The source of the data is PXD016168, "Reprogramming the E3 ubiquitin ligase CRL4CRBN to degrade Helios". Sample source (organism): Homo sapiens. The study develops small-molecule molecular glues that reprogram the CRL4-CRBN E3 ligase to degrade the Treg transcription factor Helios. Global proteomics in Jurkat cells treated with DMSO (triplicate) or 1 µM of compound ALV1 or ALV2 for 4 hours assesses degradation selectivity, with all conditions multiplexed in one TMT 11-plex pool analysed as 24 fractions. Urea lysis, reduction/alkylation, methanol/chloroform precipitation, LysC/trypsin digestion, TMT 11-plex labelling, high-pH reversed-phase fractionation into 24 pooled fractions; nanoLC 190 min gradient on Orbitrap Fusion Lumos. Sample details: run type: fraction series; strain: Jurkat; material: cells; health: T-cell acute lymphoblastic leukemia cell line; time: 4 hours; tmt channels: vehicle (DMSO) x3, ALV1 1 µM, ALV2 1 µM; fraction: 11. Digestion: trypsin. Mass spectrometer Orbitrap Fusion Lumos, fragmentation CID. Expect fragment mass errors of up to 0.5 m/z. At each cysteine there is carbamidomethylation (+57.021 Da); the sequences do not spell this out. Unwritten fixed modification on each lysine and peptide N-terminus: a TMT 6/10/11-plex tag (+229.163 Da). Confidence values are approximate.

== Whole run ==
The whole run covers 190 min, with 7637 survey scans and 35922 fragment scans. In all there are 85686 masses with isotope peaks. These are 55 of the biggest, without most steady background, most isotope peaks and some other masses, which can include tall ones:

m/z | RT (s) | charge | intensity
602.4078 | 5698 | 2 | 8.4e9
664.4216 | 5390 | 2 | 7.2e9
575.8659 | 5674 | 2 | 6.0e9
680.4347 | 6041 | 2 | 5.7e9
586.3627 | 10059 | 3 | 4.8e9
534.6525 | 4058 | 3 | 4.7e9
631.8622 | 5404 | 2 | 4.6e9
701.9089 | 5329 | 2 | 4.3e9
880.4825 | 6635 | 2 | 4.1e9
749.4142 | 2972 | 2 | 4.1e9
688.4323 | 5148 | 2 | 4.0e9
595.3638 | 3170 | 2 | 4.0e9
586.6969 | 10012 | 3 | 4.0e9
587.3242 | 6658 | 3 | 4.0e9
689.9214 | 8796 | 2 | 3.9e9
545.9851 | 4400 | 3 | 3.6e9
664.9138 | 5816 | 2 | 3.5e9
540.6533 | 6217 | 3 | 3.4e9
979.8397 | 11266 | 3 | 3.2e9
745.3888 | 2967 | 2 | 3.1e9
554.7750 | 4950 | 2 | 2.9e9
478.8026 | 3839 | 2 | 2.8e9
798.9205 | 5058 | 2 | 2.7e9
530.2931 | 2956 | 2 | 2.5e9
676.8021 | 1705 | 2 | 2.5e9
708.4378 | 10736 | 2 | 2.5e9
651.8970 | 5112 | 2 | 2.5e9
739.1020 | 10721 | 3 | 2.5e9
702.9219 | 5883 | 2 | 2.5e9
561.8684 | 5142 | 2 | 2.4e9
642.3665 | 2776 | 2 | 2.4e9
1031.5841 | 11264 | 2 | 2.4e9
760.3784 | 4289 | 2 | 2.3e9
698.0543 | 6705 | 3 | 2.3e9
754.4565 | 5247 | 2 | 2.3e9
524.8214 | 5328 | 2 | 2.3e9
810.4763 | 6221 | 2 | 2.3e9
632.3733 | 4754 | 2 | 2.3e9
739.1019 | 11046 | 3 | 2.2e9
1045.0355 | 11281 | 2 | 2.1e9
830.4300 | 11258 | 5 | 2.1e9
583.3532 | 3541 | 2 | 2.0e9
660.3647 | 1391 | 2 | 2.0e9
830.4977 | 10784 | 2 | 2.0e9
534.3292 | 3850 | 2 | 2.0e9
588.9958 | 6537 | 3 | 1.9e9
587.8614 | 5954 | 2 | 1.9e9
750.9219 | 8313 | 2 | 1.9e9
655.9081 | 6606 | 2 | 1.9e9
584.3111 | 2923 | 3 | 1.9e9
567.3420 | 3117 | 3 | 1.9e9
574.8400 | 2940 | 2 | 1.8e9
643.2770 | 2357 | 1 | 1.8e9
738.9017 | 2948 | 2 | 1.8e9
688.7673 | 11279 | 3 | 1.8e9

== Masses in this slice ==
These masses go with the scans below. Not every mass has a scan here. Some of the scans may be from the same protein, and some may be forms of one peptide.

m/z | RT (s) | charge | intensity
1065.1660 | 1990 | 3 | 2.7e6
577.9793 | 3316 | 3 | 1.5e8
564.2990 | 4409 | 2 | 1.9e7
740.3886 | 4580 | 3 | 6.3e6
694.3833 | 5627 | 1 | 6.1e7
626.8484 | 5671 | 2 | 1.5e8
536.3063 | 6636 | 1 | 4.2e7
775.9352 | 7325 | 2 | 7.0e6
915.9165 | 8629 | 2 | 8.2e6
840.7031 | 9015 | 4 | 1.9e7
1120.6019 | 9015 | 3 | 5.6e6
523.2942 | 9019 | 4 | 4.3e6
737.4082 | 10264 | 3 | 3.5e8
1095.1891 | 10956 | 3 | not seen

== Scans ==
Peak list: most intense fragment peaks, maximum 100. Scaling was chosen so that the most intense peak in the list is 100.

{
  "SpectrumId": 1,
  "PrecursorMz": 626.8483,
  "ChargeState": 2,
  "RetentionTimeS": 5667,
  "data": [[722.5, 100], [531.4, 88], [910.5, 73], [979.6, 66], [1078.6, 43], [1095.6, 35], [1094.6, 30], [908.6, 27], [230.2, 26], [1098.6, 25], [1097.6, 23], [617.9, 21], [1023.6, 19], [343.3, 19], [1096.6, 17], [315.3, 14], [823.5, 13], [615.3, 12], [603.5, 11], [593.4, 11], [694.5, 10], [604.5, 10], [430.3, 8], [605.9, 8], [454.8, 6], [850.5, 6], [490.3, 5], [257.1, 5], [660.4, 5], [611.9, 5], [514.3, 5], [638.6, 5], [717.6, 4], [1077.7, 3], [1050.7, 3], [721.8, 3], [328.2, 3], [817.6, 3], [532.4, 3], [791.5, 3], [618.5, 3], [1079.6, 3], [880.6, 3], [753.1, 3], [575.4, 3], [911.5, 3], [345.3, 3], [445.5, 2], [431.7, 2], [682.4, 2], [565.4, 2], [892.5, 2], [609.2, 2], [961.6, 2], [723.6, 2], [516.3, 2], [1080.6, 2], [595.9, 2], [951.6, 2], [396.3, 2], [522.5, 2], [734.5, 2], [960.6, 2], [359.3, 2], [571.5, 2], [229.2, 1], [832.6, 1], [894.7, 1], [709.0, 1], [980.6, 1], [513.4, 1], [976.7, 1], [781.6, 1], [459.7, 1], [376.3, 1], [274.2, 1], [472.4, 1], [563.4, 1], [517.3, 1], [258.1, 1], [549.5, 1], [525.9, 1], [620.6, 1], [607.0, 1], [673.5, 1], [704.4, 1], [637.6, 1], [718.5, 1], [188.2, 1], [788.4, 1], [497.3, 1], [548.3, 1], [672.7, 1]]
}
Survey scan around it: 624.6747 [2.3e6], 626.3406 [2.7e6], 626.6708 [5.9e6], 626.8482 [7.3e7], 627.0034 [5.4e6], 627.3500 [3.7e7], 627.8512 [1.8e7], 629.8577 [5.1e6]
Peptide call: ISYEWAVR [0.99]
From: Pogo transposable element with ZNF domain (POGZ, Q7Z3K3)
Assigned peaks:
- 315.3: a1
- 328.2: y3-NH3
- 343.3: b1
- 345.3: y3
- 430.3: b2
- 514.3: y4-NH3
- 531.4: y4
- 532.4: y4 iso1
- 565.4: a3
- 575.4: b3-H2O
- 593.4: b3
- 617.9: prec-H2O++
- 660.4: y5
- 694.5: a4
- 722.5: b4
- 723.6: b4 iso1
- 823.5: y6
- 880.6: a5
- 892.5: y7-H2O
- 908.6: b5
- 910.5: y7
- 911.5: y7 iso1
- 961.6: b6-H2O
- 979.6: b6
- 980.6: b6 iso1
- 1050.7: a7
- 1078.6: b7
- 1079.6: b7 iso1

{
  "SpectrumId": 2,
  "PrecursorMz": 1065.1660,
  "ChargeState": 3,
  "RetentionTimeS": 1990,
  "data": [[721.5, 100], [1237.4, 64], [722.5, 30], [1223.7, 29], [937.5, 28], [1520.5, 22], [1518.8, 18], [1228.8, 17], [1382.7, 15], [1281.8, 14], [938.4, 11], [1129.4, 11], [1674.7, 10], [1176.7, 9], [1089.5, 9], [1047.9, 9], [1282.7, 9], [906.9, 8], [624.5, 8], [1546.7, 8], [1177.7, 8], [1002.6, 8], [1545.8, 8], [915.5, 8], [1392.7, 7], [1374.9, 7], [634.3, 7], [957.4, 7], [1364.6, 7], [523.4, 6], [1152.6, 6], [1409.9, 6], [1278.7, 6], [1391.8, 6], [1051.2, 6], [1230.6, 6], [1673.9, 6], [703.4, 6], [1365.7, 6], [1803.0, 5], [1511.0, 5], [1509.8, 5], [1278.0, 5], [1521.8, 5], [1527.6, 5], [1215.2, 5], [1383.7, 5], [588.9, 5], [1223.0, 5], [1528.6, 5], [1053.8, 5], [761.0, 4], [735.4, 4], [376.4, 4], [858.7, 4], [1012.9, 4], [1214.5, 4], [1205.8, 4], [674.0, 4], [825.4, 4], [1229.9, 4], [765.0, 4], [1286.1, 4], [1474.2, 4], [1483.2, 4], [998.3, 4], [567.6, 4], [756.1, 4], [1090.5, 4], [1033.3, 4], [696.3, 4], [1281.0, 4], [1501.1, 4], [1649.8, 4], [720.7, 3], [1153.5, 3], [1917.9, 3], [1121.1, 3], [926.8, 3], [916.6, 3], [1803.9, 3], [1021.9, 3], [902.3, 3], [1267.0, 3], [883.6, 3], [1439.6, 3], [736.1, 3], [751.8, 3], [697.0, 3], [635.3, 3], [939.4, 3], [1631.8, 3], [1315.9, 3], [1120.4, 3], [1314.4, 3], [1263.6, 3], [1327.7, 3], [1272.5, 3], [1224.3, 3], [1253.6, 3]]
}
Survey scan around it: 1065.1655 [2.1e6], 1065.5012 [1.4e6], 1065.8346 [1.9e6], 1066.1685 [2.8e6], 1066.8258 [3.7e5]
Peptide call: SETSTSDNTETYQENTSSSGHPTFK [0.99]
From: E3 ubiquitin-protein ligase RNF138 (RNF138, Q8WVD3)
Assigned peaks:
- 376.4: y1
- 523.4: y2
- 624.5: y3
- 634.3: b4
- 635.3: b4 iso1
- 703.4: y4-H2O
- 721.5: y4
- 722.5: y4 iso1
- 735.4: b5
- 761.0: y12++
- 858.7: y5
- 906.9: y14++
- 915.5: y6
- 916.6: y6 iso1
- 937.5: b7
- 938.4: b7 iso1
- 1002.6: y7
- 1089.5: y8
- 1090.5: y8 iso1
- 1129.4: y18++
- 1152.6: b9
- 1153.5: b9 iso1
- 1176.7: y9
- 1177.7: y9 iso1
- 1237.4: b21++
- 1263.6: b10-H2O
- 1281.8: b10
- 1282.7: b10 iso1
- 1364.6: b11-H2O
- 1365.7: b11-H2O iso1
- 1382.7: b11
- 1383.7: b11 iso1
- 1391.8: y11
- 1545.8: b12
- 1546.7: b12 iso1
- 1673.9: b13

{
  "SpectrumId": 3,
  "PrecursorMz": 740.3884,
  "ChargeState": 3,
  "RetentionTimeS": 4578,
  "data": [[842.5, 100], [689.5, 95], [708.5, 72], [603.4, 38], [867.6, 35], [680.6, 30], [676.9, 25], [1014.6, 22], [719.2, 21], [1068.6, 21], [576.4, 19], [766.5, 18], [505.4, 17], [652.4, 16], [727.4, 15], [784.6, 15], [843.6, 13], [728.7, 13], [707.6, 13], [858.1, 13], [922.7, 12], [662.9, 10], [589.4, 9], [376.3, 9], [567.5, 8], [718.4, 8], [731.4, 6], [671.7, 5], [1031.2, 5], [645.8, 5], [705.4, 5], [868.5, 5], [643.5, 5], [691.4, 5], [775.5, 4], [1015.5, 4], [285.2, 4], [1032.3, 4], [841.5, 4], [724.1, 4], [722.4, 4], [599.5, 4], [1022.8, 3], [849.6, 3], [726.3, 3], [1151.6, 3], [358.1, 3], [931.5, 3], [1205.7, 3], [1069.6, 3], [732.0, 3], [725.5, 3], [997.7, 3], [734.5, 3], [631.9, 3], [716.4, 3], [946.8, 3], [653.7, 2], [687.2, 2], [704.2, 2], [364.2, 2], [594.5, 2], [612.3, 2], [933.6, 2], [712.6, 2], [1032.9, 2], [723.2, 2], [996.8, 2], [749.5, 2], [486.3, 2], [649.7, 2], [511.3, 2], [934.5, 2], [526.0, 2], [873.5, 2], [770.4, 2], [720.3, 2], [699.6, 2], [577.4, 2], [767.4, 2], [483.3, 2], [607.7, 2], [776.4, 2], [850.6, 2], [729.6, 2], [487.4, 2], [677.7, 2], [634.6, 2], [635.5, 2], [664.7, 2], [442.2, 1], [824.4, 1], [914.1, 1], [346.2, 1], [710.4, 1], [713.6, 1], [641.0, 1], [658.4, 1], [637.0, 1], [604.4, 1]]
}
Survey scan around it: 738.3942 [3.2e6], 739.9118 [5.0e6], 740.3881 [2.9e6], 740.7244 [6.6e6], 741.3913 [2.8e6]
Peptide call: QQLQDPEHFTNFEK [0.99]
From: Ectopic P granules protein 5 homolog (EPG5, Q9HCE0)
Assigned peaks:
- 376.3: y1
- 486.3: b2
- 505.4: y2
- 567.5: y7-H2O++
- 576.4: y7++
- 599.5: b3
- 603.4: b8++
- 652.4: y3
- 676.9: b9++
- 689.5: y9++
- 718.4: b10-H2O++
- 727.4: b4 or b10++
- 766.5: y4
- 767.4: y4 iso1
- 784.6: b11++
- 842.5: b5
- 843.6: b5 iso1
- 858.1: b12++
- 867.6: y5 or y12++
- 922.7: b13++ or y13-H2O++
- 931.5: y13++
- 1014.6: y6
- 1015.5: y6 iso1
- 1068.6: b7
- 1069.6: b7 iso1
- 1151.6: y7
- 1205.7: b8

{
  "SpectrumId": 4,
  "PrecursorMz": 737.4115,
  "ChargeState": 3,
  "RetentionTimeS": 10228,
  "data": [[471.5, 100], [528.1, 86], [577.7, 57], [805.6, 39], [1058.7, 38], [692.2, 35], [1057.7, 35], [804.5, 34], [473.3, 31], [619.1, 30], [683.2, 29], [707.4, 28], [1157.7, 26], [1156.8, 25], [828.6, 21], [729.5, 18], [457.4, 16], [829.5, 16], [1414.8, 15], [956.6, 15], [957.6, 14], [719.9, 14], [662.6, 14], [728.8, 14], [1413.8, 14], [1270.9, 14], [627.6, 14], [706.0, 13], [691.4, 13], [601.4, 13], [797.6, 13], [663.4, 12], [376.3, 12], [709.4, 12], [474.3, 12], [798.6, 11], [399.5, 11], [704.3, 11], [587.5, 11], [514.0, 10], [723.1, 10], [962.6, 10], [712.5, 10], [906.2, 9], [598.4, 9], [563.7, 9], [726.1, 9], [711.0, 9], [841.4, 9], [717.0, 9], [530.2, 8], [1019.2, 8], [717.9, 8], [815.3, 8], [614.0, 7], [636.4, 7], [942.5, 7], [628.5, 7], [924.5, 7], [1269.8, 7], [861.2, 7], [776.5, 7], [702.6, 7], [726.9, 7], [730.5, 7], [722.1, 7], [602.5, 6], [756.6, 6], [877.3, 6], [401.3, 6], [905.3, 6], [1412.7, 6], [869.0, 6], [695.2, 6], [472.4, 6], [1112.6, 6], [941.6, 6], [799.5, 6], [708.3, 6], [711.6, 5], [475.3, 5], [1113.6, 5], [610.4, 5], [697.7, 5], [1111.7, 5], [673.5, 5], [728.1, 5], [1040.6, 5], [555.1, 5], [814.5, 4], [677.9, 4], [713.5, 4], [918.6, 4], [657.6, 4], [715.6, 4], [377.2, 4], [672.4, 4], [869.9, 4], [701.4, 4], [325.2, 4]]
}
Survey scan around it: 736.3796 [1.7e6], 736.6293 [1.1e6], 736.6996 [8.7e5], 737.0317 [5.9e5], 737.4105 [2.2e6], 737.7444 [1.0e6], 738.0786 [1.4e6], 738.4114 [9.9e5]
Peptide call: EMSNLHLVTQVQAELLR [0.99]
From: 5-azacytidine-induced protein 2 (AZI2, Q9H6S1)
Assigned peaks:
- 401.3: y3
- 471.5: b6++
- 528.1: b7++
- 577.7: b8++
- 601.4: y5
- 602.5: y5 iso1
- 619.1: b9-H2O++
- 691.4: b4
- 692.2: b10++
- 704.3: y12++
- 729.5: y6
- 730.5: y6 iso1
- 776.5: a5
- 804.5: b5
- 805.6: b12++
- 828.6: y7
- 841.4: b13++
- 861.2: y15++
- 924.5: b6-NH3
- 941.6: b6
- 956.6: y8
- 1057.7: y9
- 1156.8: y10
- 1269.8: y11

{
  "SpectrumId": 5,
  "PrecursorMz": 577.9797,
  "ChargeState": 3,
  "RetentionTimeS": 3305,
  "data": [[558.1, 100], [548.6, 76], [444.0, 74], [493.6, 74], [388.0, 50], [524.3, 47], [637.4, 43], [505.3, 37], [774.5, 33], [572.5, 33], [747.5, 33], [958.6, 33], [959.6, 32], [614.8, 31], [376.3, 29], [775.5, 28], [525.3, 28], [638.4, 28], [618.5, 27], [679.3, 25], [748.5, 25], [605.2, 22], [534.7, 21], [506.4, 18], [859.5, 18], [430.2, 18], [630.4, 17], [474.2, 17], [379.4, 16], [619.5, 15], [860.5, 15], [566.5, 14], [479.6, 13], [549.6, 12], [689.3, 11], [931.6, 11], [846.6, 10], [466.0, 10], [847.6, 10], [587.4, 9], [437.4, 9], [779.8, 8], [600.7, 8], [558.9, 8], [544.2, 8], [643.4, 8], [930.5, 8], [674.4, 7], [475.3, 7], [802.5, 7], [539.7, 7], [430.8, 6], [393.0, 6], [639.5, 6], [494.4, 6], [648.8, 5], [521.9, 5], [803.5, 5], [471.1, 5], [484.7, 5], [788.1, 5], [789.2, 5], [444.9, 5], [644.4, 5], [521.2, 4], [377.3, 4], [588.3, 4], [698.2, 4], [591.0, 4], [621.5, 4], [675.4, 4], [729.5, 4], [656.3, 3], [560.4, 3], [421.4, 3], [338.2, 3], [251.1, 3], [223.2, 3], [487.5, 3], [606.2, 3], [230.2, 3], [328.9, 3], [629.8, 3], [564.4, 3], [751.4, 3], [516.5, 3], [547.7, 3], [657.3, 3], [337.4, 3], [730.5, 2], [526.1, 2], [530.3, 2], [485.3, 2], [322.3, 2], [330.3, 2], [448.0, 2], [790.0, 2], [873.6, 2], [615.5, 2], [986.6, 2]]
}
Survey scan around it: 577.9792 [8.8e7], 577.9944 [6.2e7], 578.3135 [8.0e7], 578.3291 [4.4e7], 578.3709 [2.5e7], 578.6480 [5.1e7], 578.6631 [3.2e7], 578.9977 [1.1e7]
Peptide call: EDISQGVHISVYR [0.99]
From: U4/U6 small nuclear ribonucleoprotein Prp3 (PRPF3, O43395)
Assigned peaks:
- 338.2: y2
- 388.0: y6++
- 430.2: b6++
- 437.4: y3 or y7++
- 466.0: y8++
- 474.2: b2
- 475.3: b2 iso1
- 524.3: y4
- 548.6: b8++
- 587.4: b3
- 588.3: b3 iso1
- 605.2: b9++
- 637.4: y5
- 674.4: b4
- 675.4: b4 iso1
- 774.5: y6
- 779.8: b12++
- 802.5: b5
- 859.5: b6
- 873.6: y7
- 930.5: y8
- 958.6: b7

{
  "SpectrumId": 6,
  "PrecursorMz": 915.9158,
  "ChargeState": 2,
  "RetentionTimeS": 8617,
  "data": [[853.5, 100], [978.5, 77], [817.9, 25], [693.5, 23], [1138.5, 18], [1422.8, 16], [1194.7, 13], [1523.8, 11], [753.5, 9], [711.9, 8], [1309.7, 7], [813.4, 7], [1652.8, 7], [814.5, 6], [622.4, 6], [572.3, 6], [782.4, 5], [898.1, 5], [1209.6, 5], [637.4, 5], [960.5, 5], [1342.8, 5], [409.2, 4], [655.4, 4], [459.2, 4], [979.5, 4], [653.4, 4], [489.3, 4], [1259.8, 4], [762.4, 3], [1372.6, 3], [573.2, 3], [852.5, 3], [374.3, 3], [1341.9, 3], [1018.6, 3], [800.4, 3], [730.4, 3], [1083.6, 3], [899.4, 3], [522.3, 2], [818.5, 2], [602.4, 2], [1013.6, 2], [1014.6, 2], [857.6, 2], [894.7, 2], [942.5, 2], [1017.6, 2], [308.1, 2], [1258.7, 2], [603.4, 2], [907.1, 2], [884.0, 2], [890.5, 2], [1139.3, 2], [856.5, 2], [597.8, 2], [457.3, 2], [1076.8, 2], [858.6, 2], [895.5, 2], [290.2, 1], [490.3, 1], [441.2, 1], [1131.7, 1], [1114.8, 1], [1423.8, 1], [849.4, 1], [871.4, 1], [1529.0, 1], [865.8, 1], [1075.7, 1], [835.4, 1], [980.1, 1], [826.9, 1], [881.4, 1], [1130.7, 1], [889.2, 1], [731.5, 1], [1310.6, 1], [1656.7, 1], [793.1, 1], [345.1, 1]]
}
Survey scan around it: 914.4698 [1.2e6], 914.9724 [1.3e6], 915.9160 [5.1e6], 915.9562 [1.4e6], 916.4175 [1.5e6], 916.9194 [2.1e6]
Peptide call: TQYACPPFDLTEC [0.99]
From: Cation-independent mannose-6-phosphate receptor (IGF2R, P11717)
Assigned peaks:
- 409.2: y3
- 459.2: b2
- 522.3: y4
- 622.4: b3
- 637.4: y5
- 693.5: b4
- 853.5: b5
- 960.5: y8-H2O
- 978.5: y8
- 979.5: y8 iso1
- 1138.5: y9
- 1139.3: y9 iso1
- 1194.7: b8
- 1209.6: y10
- 1309.7: b9
- 1310.6: b9 iso1
- 1372.6: y11
- 1422.8: b10
- 1423.8: b10 iso1
- 1523.8: b11
- 1652.8: b12

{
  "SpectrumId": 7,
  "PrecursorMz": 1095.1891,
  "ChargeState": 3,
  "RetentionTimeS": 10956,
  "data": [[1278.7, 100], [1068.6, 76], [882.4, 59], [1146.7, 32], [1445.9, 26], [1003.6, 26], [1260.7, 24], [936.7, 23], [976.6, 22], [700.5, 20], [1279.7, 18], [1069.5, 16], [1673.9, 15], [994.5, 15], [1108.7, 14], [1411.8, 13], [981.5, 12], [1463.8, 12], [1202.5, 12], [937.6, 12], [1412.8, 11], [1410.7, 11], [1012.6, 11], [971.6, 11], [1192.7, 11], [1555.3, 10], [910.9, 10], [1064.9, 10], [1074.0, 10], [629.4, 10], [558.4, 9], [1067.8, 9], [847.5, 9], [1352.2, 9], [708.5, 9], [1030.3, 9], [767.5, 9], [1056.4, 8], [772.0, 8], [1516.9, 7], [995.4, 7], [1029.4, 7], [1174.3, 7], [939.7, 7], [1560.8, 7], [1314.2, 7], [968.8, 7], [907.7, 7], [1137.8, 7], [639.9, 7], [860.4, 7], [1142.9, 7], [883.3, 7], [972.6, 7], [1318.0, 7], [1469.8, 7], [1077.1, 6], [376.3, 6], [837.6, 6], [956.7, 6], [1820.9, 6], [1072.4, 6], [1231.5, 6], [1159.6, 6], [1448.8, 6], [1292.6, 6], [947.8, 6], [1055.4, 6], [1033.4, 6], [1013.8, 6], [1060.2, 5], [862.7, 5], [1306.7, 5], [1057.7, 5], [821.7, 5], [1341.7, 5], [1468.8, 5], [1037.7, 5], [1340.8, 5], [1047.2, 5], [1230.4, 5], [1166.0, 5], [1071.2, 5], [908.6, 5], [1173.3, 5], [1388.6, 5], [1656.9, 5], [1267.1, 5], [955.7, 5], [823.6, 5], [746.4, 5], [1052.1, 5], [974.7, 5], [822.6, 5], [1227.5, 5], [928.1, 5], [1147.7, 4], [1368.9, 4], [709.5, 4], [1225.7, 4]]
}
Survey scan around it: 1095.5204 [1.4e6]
Peptide call: EAQAAM(ox)EGLNGQDLM(ox)GQPISVDWCFVR [0.99]
From: RNA-binding protein 8A (RBM8A, Q9Y5S9)
Assigned peaks:
- 558.4: b3
- 629.4: b4
- 639.9: y10++
- 700.5: b5
- 767.5: y5
- 772.0: b13-H2O++
- 837.6: b14++
- 847.5: b6
- 862.7: y14++
- 882.4: y6
- 883.3: y6 iso1
- 910.9: b15++ or y15-H2O++
- 976.6: b7
- 981.5: y7
- 994.5: b17-H2O++
- 1003.6: b17++ or y17-H2O++
- 1012.6: y17++
- 1052.1: b18++
- 1068.6: y8
- 1108.7: b19++
- 1146.7: b9
- 1147.7: b9 iso1
- 1192.7: b21-H2O++
- 1260.7: b10
- 1278.7: y10
- 1279.7: y10 iso1
- 1292.6: y22++
- 1352.2: b23++
- 1445.9: b12
- 1463.8: y12
- 1555.3: b26++
- 1560.8: b13
- 1656.9: b14-NH3
- 1673.9: b14

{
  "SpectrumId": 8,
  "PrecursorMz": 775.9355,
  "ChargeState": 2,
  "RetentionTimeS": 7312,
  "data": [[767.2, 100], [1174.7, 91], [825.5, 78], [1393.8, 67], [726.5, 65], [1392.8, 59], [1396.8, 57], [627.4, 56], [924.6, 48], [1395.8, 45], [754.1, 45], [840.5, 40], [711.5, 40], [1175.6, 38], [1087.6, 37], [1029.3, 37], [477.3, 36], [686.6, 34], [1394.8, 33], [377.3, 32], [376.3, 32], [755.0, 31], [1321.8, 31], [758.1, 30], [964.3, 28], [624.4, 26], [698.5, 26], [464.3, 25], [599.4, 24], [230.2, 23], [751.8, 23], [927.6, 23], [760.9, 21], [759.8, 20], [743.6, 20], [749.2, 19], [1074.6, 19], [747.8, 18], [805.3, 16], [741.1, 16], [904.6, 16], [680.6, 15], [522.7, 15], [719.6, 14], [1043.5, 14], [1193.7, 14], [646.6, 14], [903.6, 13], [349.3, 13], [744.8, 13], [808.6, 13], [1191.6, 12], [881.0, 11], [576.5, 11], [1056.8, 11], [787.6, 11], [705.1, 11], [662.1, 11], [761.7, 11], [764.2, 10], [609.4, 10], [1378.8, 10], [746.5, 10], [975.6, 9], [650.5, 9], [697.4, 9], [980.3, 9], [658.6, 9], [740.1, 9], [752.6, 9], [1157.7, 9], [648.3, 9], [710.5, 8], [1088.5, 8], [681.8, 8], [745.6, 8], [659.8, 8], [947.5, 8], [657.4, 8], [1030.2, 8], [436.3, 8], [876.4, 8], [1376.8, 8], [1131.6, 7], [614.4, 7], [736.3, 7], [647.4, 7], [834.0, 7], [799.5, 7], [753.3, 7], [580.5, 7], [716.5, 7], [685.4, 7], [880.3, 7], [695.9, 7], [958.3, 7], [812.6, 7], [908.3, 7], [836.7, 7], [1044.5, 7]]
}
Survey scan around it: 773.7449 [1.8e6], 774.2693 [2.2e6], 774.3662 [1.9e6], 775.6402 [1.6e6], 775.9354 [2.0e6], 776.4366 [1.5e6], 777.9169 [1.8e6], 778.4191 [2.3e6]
Peptide call: FSYVNSFTK [0.99]
From: Centrosomal protein of 128 kDa (CEP128, Q6ZU80)
Assigned peaks:
- 349.3: a1
- 376.3: y1
- 377.3: b1
- 436.3: a2
- 464.3: b2
- 477.3: y2
- 599.4: a3
- 609.4: b3-H2O
- 624.4: y3
- 627.4: b3
- 711.5: y4
- 726.5: b4
- 767.2: prec-H2O++
- 825.5: y5
- 840.5: b5
- 924.6: y6
- 927.6: b6
- 1074.6: b7
- 1087.6: y7
- 1088.5: y7 iso1
- 1157.7: b8-H2O or y8-NH3
- 1174.7: y8

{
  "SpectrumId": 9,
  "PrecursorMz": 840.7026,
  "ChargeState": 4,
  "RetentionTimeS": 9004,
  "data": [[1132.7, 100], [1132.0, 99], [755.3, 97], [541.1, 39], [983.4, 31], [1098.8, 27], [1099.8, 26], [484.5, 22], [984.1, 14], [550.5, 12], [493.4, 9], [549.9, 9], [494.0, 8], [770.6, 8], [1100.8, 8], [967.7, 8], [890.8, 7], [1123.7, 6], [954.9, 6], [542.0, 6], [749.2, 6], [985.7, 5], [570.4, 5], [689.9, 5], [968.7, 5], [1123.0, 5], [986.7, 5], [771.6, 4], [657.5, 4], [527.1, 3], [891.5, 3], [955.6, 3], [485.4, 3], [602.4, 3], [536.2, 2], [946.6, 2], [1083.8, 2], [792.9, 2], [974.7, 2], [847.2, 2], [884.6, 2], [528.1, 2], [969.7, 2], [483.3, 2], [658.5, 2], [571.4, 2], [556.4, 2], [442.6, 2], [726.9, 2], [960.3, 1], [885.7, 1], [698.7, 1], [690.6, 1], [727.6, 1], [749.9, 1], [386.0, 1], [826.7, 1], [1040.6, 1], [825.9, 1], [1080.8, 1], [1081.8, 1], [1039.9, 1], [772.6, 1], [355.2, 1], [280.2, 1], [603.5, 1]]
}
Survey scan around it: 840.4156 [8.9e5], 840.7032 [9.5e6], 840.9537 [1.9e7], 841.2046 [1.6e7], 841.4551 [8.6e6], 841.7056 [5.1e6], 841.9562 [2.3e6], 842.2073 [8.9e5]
Peptide call: LVNTLNTIPSLGQSPGPVVVSNNSSAHGSQR [0.90]
From: Pogo transposable element with ZNF domain (POGZ, Q7Z3K3)
Assigned peaks:
- 493.4: b7++
- 549.9: b8++
- 657.5: b4
- 658.5: b4 iso1
- 770.6: b5
- 771.6: b5 iso1
- 890.8: y18++
- 954.9: y19++
- 983.4: y20++
- 985.7: b7
- 1098.8: b8
- 1132.0: y23++

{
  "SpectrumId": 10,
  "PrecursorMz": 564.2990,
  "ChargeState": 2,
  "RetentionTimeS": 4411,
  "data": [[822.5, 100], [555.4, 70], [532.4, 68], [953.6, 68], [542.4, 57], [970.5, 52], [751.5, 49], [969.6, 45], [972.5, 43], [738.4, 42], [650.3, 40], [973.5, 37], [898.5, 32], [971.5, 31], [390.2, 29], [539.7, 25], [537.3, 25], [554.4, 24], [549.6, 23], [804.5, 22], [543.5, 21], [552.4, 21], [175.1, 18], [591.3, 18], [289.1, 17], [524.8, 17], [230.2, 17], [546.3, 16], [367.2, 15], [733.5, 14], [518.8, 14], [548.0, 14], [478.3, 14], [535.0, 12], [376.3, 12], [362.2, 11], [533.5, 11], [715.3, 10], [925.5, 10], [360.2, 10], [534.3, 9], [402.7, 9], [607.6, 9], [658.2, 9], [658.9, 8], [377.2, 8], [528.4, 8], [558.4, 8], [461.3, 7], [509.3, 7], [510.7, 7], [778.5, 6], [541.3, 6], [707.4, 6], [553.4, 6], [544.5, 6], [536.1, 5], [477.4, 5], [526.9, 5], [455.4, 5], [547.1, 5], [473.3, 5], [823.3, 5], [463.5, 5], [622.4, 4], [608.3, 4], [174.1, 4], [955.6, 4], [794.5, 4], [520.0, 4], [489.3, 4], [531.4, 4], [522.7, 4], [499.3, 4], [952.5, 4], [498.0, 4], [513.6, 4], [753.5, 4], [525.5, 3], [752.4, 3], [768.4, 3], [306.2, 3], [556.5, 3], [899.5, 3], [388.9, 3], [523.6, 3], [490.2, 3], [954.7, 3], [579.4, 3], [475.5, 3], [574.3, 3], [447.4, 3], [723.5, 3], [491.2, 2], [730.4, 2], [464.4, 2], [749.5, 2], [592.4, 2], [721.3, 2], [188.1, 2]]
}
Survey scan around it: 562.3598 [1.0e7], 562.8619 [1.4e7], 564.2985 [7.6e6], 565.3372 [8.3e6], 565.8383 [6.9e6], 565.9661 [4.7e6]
Peptide call: CFLTAMR [0.99]
From: E3 ubiquitin-protein ligase RNF138 (RNF138, Q8WVD3)
Assigned peaks:
- 175.1: y1
- 289.1: y2-NH3
- 306.2: y2
- 360.2: y3-NH3
- 362.2: a1
- 377.2: y3
- 390.2: b1
- 478.3: y4
- 509.3: a2
- 537.3: b2
- 555.4: prec-H2O++
- 574.3: y5-NH3
- 591.3: y5
- 592.4: y5 iso1
- 622.4: a3
- 650.3: b3
- 723.5: a4
- 733.5: b4-H2O
- 738.4: y6
- 751.5: b4
- 752.4: b4 iso1
- 794.5: a5
- 804.5: b5-H2O
- 822.5: b5
- 823.3: b5 iso1
- 925.5: a6
- 953.6: b6
- 954.7: b6 iso1

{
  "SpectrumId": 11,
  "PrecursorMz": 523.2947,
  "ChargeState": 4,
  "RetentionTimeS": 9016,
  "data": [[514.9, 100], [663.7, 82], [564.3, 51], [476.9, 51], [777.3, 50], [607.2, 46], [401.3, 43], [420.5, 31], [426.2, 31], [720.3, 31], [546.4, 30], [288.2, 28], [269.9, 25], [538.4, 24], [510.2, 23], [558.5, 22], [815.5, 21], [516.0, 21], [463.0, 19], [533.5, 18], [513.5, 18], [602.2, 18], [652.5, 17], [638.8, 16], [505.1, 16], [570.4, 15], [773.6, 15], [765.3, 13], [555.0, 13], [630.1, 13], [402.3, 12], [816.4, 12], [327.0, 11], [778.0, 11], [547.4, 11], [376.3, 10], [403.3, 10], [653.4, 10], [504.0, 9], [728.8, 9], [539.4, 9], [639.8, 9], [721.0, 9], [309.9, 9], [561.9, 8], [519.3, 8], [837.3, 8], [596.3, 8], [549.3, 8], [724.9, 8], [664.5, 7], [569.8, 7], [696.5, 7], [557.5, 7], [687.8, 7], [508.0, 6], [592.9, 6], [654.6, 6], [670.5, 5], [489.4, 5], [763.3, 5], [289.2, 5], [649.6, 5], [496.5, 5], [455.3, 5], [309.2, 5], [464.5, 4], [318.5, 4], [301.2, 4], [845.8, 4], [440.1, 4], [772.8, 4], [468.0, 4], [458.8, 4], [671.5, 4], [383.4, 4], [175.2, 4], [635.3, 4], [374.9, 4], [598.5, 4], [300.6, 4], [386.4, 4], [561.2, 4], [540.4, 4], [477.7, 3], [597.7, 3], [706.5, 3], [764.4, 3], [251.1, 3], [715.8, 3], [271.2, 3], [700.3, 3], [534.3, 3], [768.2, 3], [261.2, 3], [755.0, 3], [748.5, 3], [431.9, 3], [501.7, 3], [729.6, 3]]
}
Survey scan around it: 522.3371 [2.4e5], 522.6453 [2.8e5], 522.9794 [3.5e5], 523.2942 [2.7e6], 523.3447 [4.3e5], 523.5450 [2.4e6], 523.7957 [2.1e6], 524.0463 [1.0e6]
Peptide call: VGCPGDHLFLLNHILR [0.99]
From: Ectopic P granules protein 5 homolog (EPG5, Q9HCE0)
Assigned peaks:
- 175.2: y1
- 269.9: y4++
- 271.2: y2-NH3
- 288.2: y2
- 327.0: y5++
- 386.4: b2
- 401.3: y3
- 402.3: y3 iso1
- 426.2: y10+++
- 476.9: b7++
- 513.5: y8++
- 533.5: b8++
- 538.4: y4
- 539.4: y4 iso1
- 546.4: b3
- 547.4: b3 iso1
- 564.3: b13+++
- 607.2: b9++
- 652.5: y5
- 663.7: b10++
- 700.3: b5
- 720.3: b11++
- 748.5: y6-NH3
- 777.3: b12++
- 815.5: b6
- 816.4: b6 iso1

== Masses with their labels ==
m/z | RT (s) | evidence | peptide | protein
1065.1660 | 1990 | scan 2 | SETSTSDNTETYQENTSSSGHPTFK | RNF138
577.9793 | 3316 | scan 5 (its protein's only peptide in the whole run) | EDISQGVHISVYR | PRPF3 (rests on one peptide)
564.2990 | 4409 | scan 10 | CFLTAMR | RNF138
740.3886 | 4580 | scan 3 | QQLQDPEHFTNFEK | EPG5
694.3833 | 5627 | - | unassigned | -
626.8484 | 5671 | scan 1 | ISYEWAVR | POGZ
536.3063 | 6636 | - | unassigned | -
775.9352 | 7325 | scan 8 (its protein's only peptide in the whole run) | FSYVNSFTK | CEP128 (rests on one peptide)
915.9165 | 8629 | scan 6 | TQYACPPFDLTEC | IGF2R
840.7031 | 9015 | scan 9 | LVNTLNTIPSLGQSPGPVVVSNNSSAHGSQR | POGZ
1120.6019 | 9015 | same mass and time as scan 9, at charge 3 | LVNTLNTIPSLGQSPGPVVVSNNSSAHGSQR | POGZ
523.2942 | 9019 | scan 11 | VGCPGDHLFLLNHILR | EPG5
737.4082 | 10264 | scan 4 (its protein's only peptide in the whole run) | EMSNLHLVTQVQAELLR | AZI2 (rests on one peptide)
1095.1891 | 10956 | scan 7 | EAQAAM(ox)EGLNGQDLM(ox)GQPISVDWCFVR | RBM8A

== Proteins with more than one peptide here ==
- Scans 1 and 9: 2 peptides of Pogo transposable element with ZNF domain (POGZ, Q7Z3K3). These scans cover residues 320-350 and 1067-1074 of its 1410 residues.
- Scans 2 and 10: 2 peptides of E3 ubiquitin-protein ligase RNF138 (RNF138, Q8WVD3). These scans cover residues 42-48 and 134-158 of its 245 residues.
- Scans 3 and 11: 2 peptides of Ectopic P granules protein 5 homolog (EPG5, Q9HCE0). These scans cover residues 470-485 and 749-762 of its 2579 residues.